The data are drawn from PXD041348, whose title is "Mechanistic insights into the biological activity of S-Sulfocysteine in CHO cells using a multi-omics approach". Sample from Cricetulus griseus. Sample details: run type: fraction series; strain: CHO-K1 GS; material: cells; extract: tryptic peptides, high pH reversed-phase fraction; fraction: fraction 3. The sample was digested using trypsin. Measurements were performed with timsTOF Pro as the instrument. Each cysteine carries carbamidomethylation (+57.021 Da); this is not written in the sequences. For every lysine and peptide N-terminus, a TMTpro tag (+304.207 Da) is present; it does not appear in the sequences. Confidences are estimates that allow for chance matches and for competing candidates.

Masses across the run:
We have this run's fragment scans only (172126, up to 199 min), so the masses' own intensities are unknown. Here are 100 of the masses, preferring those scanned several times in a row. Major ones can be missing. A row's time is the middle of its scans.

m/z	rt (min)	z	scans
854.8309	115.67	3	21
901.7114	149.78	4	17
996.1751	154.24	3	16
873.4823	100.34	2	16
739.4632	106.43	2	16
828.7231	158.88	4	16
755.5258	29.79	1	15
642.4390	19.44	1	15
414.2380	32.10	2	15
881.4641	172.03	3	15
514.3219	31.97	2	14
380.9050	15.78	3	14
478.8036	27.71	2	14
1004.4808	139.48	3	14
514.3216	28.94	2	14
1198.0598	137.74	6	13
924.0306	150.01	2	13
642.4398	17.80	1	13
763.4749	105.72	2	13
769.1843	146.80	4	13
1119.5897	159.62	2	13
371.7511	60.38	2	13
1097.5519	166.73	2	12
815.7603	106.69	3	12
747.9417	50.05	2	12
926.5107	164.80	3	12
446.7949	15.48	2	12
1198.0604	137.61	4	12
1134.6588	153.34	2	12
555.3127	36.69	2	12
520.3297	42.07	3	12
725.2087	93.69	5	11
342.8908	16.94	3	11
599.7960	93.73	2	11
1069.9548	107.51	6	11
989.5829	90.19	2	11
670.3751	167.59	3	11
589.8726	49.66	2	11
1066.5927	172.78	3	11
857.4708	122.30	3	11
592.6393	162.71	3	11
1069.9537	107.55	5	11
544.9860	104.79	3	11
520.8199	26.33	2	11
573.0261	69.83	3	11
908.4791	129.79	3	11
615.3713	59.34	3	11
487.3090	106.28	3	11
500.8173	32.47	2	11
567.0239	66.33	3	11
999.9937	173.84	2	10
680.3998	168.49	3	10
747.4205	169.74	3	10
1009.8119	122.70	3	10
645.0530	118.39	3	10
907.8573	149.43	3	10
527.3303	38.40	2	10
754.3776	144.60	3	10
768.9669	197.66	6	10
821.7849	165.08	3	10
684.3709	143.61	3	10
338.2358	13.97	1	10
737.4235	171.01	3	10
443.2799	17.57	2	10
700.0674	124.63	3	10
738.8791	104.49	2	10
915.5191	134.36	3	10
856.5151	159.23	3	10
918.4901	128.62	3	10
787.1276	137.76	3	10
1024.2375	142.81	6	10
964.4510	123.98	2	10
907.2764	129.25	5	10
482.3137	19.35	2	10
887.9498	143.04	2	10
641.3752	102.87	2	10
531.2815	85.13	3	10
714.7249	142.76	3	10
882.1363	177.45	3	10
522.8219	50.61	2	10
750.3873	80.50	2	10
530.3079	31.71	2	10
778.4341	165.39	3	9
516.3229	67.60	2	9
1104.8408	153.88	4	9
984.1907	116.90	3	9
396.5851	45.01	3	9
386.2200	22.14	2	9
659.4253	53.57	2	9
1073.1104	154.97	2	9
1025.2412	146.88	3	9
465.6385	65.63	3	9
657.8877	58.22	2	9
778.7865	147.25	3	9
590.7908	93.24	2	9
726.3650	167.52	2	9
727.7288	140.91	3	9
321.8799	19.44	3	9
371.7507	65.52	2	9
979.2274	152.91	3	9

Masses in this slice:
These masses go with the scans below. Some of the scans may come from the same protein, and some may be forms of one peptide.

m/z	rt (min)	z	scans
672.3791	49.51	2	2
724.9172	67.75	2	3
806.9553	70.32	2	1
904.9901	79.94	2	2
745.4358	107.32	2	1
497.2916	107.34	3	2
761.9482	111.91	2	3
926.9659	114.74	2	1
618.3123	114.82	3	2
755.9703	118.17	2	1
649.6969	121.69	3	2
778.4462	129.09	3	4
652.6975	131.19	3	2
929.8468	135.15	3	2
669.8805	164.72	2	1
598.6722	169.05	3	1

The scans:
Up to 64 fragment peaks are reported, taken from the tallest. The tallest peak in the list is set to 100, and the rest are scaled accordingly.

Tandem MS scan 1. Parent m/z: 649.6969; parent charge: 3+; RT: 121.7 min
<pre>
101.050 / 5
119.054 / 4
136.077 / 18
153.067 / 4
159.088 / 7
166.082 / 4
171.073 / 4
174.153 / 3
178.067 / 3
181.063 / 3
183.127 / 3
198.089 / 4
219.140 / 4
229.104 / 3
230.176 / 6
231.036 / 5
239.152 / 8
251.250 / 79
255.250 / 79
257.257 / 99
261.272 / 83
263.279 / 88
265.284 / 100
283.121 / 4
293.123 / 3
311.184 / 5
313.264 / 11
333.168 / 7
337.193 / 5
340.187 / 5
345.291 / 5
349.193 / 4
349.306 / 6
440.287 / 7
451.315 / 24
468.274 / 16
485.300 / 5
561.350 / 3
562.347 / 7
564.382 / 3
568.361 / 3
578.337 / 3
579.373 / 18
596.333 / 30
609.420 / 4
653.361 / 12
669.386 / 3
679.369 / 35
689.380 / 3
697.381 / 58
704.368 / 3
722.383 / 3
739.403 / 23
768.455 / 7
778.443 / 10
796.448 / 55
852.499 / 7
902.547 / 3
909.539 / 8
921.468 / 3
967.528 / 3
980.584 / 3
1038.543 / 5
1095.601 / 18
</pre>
Peak identities:
451.315: y1 +K
579.373: y2 +Q
739.403: y3 +C
852.499: y4 +I
967.528: y5 +D
1038.543: y6 +A
468.274: b1 +Y
596.333: b2 +Q
697.381: b3 +T
796.448: b4 +V
909.539: b5 +I
980.584: b6 +A
1095.601: b7 +D
562.347: y2-NH3
722.383: y3-NH3
578.337: b2-H2O
679.369: b3-H2O
778.443: b4-H2O
440.287: a1
669.386: a3
768.455: a4
136.077: Y immonium
Candidate: YQTVIADICQK
Estimated confidence: 0.99
Source protein: Squalene synthase (Fdft1, G3H0L7)

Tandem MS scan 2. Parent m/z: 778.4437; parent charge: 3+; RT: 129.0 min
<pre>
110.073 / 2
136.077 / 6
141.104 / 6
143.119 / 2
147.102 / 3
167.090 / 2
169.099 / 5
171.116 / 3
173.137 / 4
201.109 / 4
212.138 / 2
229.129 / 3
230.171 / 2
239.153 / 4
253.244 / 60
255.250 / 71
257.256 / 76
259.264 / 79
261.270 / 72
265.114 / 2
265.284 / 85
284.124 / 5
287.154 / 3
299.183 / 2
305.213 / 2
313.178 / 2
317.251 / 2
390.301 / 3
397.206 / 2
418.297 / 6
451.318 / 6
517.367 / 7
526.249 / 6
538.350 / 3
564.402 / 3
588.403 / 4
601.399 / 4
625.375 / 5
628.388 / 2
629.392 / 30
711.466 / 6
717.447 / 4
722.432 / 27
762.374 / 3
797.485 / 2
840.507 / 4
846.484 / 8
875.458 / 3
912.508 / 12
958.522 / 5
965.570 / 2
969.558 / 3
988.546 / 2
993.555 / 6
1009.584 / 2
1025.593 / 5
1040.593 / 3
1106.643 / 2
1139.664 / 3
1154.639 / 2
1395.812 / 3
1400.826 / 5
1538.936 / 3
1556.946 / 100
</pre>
Peak identities:
451.318: y1 +K
538.350: y2 +S
625.375: y3 +S
722.432: y4 +P
1009.584: y7 +SSL
629.392: b4
797.485: b6 +PA
912.508: b7 +D
1025.593: b8 +L
1154.639: b9 +E
601.399: a4
305.213: tag ion
Candidate: GGPIPADLEVASSLPSSK
Estimated confidence: 0.90
Source protein: Mitotic spindle assembly checkpoint protein MAD1 (MAD1L1, Q80YF0)
Apparently also in the isolation window: IVAEEFLK (2+), giving b2 517.367, y2 564.402, b3 588.403, y3 711.466, b4 717.447, y4 840.507, b5 846.484, y5 969.558, b6 993.555, y6 1040.593, b7 1106.643, y7 1139.664

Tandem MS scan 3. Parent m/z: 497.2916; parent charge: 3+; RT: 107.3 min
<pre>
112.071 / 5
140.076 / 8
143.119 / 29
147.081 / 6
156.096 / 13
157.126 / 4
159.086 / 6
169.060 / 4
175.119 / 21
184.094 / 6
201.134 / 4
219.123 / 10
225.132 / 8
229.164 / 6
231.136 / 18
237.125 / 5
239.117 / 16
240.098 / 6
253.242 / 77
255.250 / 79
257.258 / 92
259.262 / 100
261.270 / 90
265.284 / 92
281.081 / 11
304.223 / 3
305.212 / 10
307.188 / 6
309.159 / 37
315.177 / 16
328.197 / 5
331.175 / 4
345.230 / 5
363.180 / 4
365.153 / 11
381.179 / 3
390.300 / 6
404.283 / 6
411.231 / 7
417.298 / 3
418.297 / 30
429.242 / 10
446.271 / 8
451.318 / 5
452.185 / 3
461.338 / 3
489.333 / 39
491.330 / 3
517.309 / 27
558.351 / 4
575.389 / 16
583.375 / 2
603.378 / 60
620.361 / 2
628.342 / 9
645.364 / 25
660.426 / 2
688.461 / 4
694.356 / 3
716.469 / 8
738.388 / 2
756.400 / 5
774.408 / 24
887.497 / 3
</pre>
Peak identities:
175.119: y1 +R
345.230: y3 +GI
446.271: y4 +T
517.309: y5 +A
645.364: y6 +Q
774.408: y7 +E
887.497: y8 +I
418.297: b1 +L
489.333: b2 +A
603.378: b3 +N
716.469: b4 +I
328.197: y3-NH3
429.242: y4-NH3
628.342: y6-NH3
756.400: y7-H2O
390.300: a1
461.338: a2
575.389: a3
305.212: tag ion
Candidate: LANIEQATGIR
Estimated confidence: 0.99
Source protein: Methionine synthase (Mtr, G3HWD4)

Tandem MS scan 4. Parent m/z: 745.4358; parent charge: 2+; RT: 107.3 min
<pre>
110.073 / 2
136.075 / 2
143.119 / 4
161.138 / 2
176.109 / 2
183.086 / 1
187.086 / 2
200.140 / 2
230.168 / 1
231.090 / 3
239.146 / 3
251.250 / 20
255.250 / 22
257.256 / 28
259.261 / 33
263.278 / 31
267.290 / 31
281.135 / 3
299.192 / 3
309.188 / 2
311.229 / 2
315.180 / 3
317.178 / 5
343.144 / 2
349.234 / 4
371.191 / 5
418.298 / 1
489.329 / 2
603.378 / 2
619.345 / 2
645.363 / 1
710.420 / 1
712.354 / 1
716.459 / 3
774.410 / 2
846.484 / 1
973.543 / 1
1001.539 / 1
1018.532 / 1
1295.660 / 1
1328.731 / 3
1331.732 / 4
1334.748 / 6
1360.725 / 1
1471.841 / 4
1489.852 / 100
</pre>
Same neutral mass as scan 3, at another charge and at about the same time. Recurring here: scan 3's b1, b2, b3, b4, y6 and y7.
Peak identities:
645.363: y6
774.410: y7 +E
1001.539: y9 +NI
418.298: b1 +L
489.329: b2 +A
603.378: b3 +N
716.459: b4 +I
Candidate: LANIEQATGIR
Estimated confidence: 0.90
Source protein: Methionine synthase (Mtr, G3HWD4)

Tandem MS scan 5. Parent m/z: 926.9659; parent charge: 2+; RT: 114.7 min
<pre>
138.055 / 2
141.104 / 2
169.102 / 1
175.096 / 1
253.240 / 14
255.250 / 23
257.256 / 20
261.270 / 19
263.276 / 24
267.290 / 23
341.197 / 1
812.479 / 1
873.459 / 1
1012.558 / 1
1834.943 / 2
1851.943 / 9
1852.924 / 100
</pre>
Peak identities:
812.479: y4
1012.558: y6 +AE
1852.924: parent
Candidate: MGCGMAEFVDK
Estimated confidence: 0.60
Source protein: Squalene synthase (Fdft1, G3H0L7), if the peptide is right

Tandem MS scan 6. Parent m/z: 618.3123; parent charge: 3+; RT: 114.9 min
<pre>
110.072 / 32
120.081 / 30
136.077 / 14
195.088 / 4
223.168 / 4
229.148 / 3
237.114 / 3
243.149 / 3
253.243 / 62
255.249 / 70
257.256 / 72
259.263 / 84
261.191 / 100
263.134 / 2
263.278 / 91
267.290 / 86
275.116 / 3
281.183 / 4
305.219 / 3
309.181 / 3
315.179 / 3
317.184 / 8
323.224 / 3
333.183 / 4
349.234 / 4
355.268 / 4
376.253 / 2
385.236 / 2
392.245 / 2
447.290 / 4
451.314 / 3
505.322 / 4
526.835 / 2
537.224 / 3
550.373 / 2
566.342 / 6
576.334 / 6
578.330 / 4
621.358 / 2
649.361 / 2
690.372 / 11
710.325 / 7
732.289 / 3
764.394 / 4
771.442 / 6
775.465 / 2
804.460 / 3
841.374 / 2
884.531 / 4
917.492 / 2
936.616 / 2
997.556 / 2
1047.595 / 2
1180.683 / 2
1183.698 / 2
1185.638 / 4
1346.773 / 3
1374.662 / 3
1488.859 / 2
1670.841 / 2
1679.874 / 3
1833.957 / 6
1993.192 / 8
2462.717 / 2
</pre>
Peak identities:
451.314: y1 +K
566.342: y2 +D
710.325: b4
841.374: b5 +M
120.081: F immonium
Candidate: MGCGMAEFVDK
Estimated confidence: 0.90
Source protein: Squalene synthase (Fdft1, G3H0L7)

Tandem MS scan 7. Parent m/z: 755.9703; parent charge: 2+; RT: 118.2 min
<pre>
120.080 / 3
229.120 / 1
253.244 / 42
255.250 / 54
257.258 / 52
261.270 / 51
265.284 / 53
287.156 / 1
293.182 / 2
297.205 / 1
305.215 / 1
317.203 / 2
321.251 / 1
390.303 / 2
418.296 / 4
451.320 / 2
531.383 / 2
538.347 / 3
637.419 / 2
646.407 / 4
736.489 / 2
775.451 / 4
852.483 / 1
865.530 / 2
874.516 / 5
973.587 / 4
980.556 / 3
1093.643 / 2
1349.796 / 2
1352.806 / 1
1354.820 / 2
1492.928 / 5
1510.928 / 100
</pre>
Peak identities:
451.320: y1 +K
538.347: y2 +S
637.419: y3 +V
736.489: y4 +V
865.530: y5 +E
980.556: y6 +D
1093.643: y7 +I
418.296: b1 +I
531.383: b2 +I
646.407: b3 +D
775.451: b4 +E
874.516: b5 +V
973.587: b6 +V
390.303: a1
1510.928: parent
305.215: tag ion
Candidate: IIDEVVSK
Estimated confidence: 0.90
Source protein: BAG family molecular chaperone regulator 2 (Bag2, A0A8C2QND5)

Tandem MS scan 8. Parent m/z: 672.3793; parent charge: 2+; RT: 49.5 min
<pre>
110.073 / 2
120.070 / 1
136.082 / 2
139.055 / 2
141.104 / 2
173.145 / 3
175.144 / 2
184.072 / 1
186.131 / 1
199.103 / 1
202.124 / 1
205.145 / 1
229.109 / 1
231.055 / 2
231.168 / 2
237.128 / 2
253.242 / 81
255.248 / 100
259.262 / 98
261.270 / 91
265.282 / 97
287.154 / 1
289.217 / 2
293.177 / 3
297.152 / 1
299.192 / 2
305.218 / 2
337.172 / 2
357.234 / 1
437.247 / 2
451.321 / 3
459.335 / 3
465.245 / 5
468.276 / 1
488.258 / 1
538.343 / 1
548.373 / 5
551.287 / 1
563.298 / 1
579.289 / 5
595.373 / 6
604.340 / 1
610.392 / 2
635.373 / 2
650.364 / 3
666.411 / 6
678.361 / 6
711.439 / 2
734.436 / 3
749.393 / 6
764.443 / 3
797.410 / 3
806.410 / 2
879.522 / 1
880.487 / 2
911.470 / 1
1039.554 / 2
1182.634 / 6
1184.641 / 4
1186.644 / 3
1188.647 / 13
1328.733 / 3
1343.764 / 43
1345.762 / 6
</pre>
Peak identities:
451.321: y1 +K
595.373: y3 +GS
666.411: y4 +A
879.522: y6 +NV
465.245: b1 +C
579.289: b2 +N
678.361: b3 +V
749.393: b4 +A
806.410: b5 +G
437.247: a1
650.364: a3
1343.764: parent
Candidate: CNVAGSK
Estimated confidence: 0.90
Source protein: Methionine synthase (Mtr, G3HWD4)

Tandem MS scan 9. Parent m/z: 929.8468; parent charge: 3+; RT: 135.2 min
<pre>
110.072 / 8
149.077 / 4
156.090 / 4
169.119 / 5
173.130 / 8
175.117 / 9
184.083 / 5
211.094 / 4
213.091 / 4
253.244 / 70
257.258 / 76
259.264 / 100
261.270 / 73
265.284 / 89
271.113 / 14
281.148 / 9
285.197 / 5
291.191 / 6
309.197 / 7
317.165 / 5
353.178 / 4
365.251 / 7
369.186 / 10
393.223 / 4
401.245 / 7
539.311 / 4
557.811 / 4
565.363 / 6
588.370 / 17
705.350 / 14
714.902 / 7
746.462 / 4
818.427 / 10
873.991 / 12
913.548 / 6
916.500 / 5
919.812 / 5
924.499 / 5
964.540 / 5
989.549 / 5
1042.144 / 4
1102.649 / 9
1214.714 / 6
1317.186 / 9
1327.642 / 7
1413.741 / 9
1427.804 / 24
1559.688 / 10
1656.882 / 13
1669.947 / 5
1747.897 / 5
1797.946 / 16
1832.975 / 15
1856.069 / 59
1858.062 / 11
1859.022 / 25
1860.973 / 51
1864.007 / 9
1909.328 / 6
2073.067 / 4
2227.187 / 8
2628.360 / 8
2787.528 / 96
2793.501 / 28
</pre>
Peak identities:
588.370: y2 +HK
989.549: y5 +CQI
1102.649: y6 +I
1427.804: y9 +PDI
1656.882: y11 +TQ
705.350: b4
818.427: b5 +I
2787.528: parent
110.072: H immonium
Candidate: GNNDILSITQPDIICQIHK
Estimated confidence: 0.90
Source protein: Methionine synthase (Mtr, G3HWD4)

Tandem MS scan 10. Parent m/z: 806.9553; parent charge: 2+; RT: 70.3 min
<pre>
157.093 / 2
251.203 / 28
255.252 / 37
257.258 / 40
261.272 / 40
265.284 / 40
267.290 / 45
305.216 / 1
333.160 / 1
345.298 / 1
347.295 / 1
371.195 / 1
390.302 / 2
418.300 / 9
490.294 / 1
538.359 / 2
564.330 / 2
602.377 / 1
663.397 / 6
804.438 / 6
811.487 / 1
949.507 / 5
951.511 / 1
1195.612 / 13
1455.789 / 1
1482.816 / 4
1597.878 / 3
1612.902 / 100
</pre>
Peak identities:
538.359: y2 +SK
1195.612: y9
418.300: b1 +I
602.377: b3 +PS
804.438: b5 +SD
390.302: a1
1612.902: parent
305.216: tag ion
Candidate: IPSSDPSSSK
Estimated confidence: 0.90
Source protein: Squalene synthase (Fdft1, G3H0L7)

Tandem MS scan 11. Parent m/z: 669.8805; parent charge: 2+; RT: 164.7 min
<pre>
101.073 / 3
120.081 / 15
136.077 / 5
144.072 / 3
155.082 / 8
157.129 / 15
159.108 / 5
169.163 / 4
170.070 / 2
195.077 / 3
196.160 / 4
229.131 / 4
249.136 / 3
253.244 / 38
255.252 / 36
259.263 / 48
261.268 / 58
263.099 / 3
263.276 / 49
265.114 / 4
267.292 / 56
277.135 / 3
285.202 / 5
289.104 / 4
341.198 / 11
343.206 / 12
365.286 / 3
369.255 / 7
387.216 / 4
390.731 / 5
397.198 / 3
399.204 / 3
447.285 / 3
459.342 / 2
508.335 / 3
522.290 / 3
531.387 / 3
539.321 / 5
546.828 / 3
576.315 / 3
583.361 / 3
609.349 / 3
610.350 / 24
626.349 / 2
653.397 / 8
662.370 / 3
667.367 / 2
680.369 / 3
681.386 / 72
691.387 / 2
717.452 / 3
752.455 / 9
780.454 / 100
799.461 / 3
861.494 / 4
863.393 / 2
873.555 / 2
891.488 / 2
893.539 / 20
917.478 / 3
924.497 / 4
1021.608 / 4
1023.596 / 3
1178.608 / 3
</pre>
Peak identities:
610.350: b3 +SFA
681.386: b4 +A
780.454: b5 +V
893.539: b6 +I
653.397: a4
752.455: a5
120.081: F immonium
Candidate: SFAAVIQALD
Estimated confidence: 0.99
Source protein: Squalene synthase (Fdft1, G3H0L7)

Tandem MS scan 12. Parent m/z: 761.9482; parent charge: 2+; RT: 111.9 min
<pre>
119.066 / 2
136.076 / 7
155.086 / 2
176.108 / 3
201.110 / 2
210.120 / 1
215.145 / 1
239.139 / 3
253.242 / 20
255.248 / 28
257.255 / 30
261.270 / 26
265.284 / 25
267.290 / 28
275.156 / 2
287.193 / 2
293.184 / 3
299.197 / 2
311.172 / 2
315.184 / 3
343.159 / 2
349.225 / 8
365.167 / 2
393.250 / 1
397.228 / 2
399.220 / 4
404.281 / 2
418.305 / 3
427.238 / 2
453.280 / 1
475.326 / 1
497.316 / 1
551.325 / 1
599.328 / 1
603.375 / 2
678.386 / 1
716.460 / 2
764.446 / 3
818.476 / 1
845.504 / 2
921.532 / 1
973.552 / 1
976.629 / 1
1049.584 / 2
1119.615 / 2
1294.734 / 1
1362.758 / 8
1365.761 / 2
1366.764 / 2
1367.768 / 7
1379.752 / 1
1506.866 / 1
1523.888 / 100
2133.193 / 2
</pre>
Peak identities:
678.386: y5
1119.615: y9
404.281: b1 +V
475.326: b2 +A
603.375: b3 +Q
716.460: b4 +L
845.504: b5 +E
973.552: b6 +Q
136.076: Y immonium
Candidate: VAQLEQVYIR
Estimated confidence: 0.90
Source protein: Small nuclear ribonucleoprotein Sm D3 (Snrpd3, A0A8C2QMS9)

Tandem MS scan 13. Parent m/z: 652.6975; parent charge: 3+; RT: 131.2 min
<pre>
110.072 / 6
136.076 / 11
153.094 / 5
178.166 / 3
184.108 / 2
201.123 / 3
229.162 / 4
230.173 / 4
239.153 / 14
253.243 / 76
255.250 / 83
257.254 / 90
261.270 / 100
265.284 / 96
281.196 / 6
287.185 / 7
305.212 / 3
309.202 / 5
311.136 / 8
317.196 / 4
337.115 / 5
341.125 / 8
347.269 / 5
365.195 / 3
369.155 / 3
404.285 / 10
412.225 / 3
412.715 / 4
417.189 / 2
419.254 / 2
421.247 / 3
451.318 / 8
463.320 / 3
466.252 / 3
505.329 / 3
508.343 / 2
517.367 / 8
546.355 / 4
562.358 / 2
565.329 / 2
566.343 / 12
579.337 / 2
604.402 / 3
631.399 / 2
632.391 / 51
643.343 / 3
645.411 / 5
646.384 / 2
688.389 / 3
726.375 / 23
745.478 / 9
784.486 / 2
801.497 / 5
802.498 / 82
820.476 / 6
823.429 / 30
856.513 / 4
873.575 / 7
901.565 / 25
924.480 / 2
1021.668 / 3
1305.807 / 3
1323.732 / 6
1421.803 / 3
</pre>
Peak identities:
451.318: y1 +K
566.343: y2 +D
726.375: y3 +C
823.429: y4 +P
412.225: y4 2+
924.480: y5 +T
404.285: b1 +V
517.367: b2 +I
632.391: b3 +D
745.478: b4 +L
802.498: b5 +G
901.565: b6 +V
784.486: b5-H2O
604.402: a3
873.575: a6
305.212: tag ion
Candidate: VIDLGVMTPCDK
Estimated confidence: 0.99
Source protein: Methionine synthase (Mtr, G3HWD4)

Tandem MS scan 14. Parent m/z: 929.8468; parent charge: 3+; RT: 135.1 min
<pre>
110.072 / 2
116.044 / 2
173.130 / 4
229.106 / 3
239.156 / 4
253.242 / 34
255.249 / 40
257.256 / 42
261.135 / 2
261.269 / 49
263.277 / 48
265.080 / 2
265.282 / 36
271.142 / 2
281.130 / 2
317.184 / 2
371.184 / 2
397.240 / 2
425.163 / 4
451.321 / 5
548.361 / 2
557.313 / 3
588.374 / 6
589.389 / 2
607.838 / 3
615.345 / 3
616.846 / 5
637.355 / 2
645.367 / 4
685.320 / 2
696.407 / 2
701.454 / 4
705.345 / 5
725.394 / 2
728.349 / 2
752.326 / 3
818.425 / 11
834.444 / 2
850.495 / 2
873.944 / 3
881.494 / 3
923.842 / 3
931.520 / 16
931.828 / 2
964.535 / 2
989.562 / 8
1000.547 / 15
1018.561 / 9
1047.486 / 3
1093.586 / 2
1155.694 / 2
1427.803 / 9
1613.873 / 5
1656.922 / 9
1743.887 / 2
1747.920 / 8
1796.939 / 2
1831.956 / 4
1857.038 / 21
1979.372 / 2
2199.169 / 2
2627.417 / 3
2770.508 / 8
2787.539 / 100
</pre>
The same precursor as scan 9 and at about the same time. The peaks in common include scan 9's b4, b5, y2, y5 and y9.
Peak identities:
451.321: y1 +K
588.374: y2 +H
701.454: y3 +I
989.562: y5 +CQ
1427.803: y9
1656.922: y11 +TQ
1857.038: y13 +SI
705.345: b4
818.425: b5 +I
931.520: b6 +L
1018.561: b7 +S
1000.547: b7-H2O
923.842: parent-H2O 3+
2787.539: parent
110.072: H immonium
Candidate: GNNDILSITQPDIICQIHK
Estimated confidence: 0.99
Source protein: Methionine synthase (Mtr, G3HWD4)

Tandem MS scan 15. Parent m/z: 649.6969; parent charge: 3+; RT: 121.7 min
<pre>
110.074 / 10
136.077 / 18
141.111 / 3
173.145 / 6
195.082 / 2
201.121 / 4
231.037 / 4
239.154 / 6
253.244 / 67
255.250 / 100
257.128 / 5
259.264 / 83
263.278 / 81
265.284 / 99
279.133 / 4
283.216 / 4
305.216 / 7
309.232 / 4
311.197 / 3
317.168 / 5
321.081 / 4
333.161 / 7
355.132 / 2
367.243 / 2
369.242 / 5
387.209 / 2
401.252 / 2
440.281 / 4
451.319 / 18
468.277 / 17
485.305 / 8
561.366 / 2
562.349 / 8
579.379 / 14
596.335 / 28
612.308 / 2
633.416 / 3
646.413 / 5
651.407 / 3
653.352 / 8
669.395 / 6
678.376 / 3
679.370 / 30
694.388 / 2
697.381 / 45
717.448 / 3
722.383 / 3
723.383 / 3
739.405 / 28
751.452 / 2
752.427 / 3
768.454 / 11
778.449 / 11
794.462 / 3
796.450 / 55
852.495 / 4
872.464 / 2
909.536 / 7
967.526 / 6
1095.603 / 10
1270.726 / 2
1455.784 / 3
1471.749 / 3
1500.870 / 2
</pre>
The same precursor as scan 1 and at about the same time. Recurring here: scan 1's b4, b5, b7, y1, y2, y3, y4 and y5.
Peak identities:
451.319: y1 +K
579.379: y2 +Q
739.405: y3 +C
852.495: y4 +I
967.526: y5 +D
468.277: b1 +Y
596.335: b2 +Q
697.381: b3 +T
796.450: b4 +V
909.536: b5 +I
1095.603: b7 +AD
561.366: y2-H2O
562.349: y2-NH3
722.383: y3-NH3
679.370: b3-H2O
778.449: b4-H2O
440.281: a1
669.395: a3
768.454: a4
136.077: Y immonium
305.216: tag ion
Candidate: YQTVIADICQK
Estimated confidence: 0.99
Source protein: Squalene synthase (Fdft1, G3H0L7)

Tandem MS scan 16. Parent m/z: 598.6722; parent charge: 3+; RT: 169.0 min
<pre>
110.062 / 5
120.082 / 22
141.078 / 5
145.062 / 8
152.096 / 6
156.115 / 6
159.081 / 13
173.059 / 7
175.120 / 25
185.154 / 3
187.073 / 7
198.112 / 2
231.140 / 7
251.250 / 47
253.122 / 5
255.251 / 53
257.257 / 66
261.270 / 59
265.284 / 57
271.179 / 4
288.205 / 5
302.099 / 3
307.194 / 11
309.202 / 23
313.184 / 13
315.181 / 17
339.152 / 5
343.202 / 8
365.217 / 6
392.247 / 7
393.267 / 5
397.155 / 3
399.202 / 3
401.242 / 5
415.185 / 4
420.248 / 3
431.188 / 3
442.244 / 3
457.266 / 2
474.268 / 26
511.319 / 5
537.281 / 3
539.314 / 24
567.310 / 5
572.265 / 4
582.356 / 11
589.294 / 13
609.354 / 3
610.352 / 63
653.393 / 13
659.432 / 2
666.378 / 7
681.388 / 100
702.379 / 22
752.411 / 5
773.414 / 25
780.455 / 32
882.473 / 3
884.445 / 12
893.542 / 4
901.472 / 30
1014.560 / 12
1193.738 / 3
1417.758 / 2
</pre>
Against scan 11, the neutral mass is about 455.25 Da heavier. Shared peaks include that scan's b3, b4, b5 and b6.
Peak identities:
175.120: y1 +R
288.205: y2 +I
474.268: y4 +GE
589.294: y5 +D
702.379: y6 +L
773.414: y7 +A
901.472: y8 +Q
1014.560: y9 +I
392.247: b1 +S
539.314: b2 +F
610.352: b3 +A
681.388: b4 +A
780.455: b5 +V
893.542: b6 +I
271.179: y2-NH3
572.265: y5-NH3
884.445: y8-NH3
511.319: a2
582.356: a3
653.393: a4
187.073: int. GE
302.099: int. DGE
415.185: int. LDGE
120.082: F immonium
Candidate: SFAAVIQALDGEIR
Estimated confidence: 0.99
Source protein: Squalene synthase (Fdft1, G3H0L7)

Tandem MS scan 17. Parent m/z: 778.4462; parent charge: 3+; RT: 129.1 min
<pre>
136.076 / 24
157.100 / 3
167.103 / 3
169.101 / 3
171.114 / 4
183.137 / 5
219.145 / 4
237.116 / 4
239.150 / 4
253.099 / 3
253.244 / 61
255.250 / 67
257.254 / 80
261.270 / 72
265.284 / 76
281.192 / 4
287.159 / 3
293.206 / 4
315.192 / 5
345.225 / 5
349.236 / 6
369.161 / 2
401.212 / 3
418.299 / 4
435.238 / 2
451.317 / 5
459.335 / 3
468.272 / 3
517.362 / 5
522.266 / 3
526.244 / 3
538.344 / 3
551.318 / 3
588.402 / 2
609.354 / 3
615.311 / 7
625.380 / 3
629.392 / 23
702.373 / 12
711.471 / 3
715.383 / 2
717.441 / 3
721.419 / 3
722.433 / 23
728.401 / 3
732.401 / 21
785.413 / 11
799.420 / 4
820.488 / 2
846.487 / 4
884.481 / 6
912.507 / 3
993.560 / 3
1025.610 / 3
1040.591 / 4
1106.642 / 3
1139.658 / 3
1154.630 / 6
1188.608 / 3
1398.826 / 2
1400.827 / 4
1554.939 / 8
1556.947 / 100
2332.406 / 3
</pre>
The same precursor as scan 2 and at about the same time. Recurring here: that scan's b4, b7, b9, y1, y2, y3 and y4.
Peak identities:
451.317: y1 +K
538.344: y2 +S
625.380: y3 +S
722.433: y4 +P
629.392: b4
912.507: b7 +PAD
1154.630: b9 +LE
Candidate: GGPIPADLEVASSLPSSK
Estimated confidence: 0.90
Source protein: Mitotic spindle assembly checkpoint protein MAD1 (MAD1L1, Q80YF0)
Apparently also in the isolation window: IVAEEFLK (2+), giving b2 517.362, b3 588.402, y3 711.471, b4 717.441, b5 846.487, y6 1040.591, b7 1106.642, y7 1139.658

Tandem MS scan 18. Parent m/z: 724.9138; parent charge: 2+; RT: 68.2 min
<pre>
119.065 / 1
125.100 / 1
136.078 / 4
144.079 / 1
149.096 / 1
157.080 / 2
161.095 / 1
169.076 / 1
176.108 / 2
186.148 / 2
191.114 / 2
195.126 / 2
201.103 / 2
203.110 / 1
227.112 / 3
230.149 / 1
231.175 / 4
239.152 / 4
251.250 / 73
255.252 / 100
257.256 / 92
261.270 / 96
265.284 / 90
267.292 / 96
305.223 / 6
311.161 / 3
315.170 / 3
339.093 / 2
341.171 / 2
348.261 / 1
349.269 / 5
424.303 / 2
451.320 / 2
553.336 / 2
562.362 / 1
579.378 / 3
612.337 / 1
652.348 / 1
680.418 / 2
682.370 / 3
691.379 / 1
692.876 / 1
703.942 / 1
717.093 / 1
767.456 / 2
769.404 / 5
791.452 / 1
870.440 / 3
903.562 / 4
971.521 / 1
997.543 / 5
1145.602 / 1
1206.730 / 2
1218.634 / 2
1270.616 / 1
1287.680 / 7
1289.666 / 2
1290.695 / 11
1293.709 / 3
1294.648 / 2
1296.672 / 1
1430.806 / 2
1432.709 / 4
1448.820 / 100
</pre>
Peak identities:
451.320: y1 +K
579.378: y2 +Q
680.418: y3 +T
767.456: y4 +S
997.543: y6 +TE
553.336: b2 +FT
682.370: b3 +E
769.404: b4 +S
870.440: b5 +T
1448.820: parent
Candidate: FTESTQK
Estimated confidence: 0.90
Source protein: Squalene synthase (Fdft1, G3H0L7)

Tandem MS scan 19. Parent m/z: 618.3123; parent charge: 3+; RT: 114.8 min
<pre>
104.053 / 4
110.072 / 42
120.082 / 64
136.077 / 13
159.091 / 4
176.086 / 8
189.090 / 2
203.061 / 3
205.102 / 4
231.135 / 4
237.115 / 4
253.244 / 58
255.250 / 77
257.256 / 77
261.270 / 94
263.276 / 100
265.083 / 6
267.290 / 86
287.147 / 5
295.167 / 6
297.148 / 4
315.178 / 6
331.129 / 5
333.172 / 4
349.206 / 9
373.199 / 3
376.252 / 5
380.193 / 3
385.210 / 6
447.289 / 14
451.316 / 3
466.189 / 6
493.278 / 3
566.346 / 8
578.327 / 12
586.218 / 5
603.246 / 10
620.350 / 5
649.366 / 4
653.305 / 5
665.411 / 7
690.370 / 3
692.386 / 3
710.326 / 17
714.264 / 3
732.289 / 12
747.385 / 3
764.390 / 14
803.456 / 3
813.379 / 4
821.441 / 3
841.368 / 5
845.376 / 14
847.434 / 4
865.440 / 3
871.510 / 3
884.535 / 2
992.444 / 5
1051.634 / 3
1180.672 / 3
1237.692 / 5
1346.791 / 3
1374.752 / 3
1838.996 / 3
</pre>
Same precursor as scan 6 and at about the same time. Shared peaks include that scan's b4, b5, y1 and y2.
Peak identities:
451.316: y1 +K
566.346: y2 +D
665.411: y3 +V
493.278: b2 +MG
653.305: b3 +C
710.326: b4 +G
841.368: b5 +M
104.053: M immonium
120.082: F immonium
Candidate: MGCGMAEFVDK
Estimated confidence: 0.90
Source protein: Squalene synthase (Fdft1, G3H0L7)

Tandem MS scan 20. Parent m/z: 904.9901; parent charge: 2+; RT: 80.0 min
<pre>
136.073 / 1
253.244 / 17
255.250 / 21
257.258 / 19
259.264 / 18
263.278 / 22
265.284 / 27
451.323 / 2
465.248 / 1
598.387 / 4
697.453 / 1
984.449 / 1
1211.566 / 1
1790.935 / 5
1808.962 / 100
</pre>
Peak identities:
451.323: y1 +K
598.387: y2 +F
697.453: y3 +V
465.248: b1 +C
984.449: b5
1211.566: b7 +QV
1808.962: parent
136.073: Y immonium
Candidate: CYNNQQVFK
Estimated confidence: 0.90
Source protein: Squalene synthase (Fdft1, G3H0L7)

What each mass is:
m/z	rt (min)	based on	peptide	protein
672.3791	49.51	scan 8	CNVAGSK	Mtr
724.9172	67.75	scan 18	FTESTQK	Fdft1
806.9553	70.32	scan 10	IPSSDPSSSK	Fdft1
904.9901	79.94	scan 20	CYNNQQVFK	Fdft1
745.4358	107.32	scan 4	LANIEQATGIR	Mtr
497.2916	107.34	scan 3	LANIEQATGIR	Mtr
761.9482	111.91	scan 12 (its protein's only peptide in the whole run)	VAQLEQVYIR	Snrpd3 (rests on one peptide)
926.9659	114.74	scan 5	MGCGMAEFVDK (uncertain)	Fdft1, if the peptide is right
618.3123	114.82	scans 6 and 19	MGCGMAEFVDK	Fdft1
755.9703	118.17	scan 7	IIDEVVSK	Bag2
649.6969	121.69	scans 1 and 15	YQTVIADICQK	Fdft1
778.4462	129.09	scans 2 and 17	GGPIPADLEVASSLPSSK	MAD1L1
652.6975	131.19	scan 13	VIDLGVMTPCDK	Mtr
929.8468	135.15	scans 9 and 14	GNNDILSITQPDIICQIHK	Mtr
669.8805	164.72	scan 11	SFAAVIQALD	Fdft1
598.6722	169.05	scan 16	SFAAVIQALDGEIR	Fdft1

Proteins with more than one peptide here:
- Scans 1, 6, 10, 11, 15, 16, 18, 19 and 20: 7 peptides of Squalene synthase (Fdft1, G3H0L7). These scans cover residues 53-66, 111-117, 139-160, 303-311 and 349-358 of its 417 residues. Scan 5 may belong here too.
- Scans 3, 4, 8, 9, 13 and 14: 4 peptides of Methionine synthase (Mtr, G3HWD4). These scans cover residues 52-70, 366-372, 791-802 and 1180-1190 of its 1253 residues.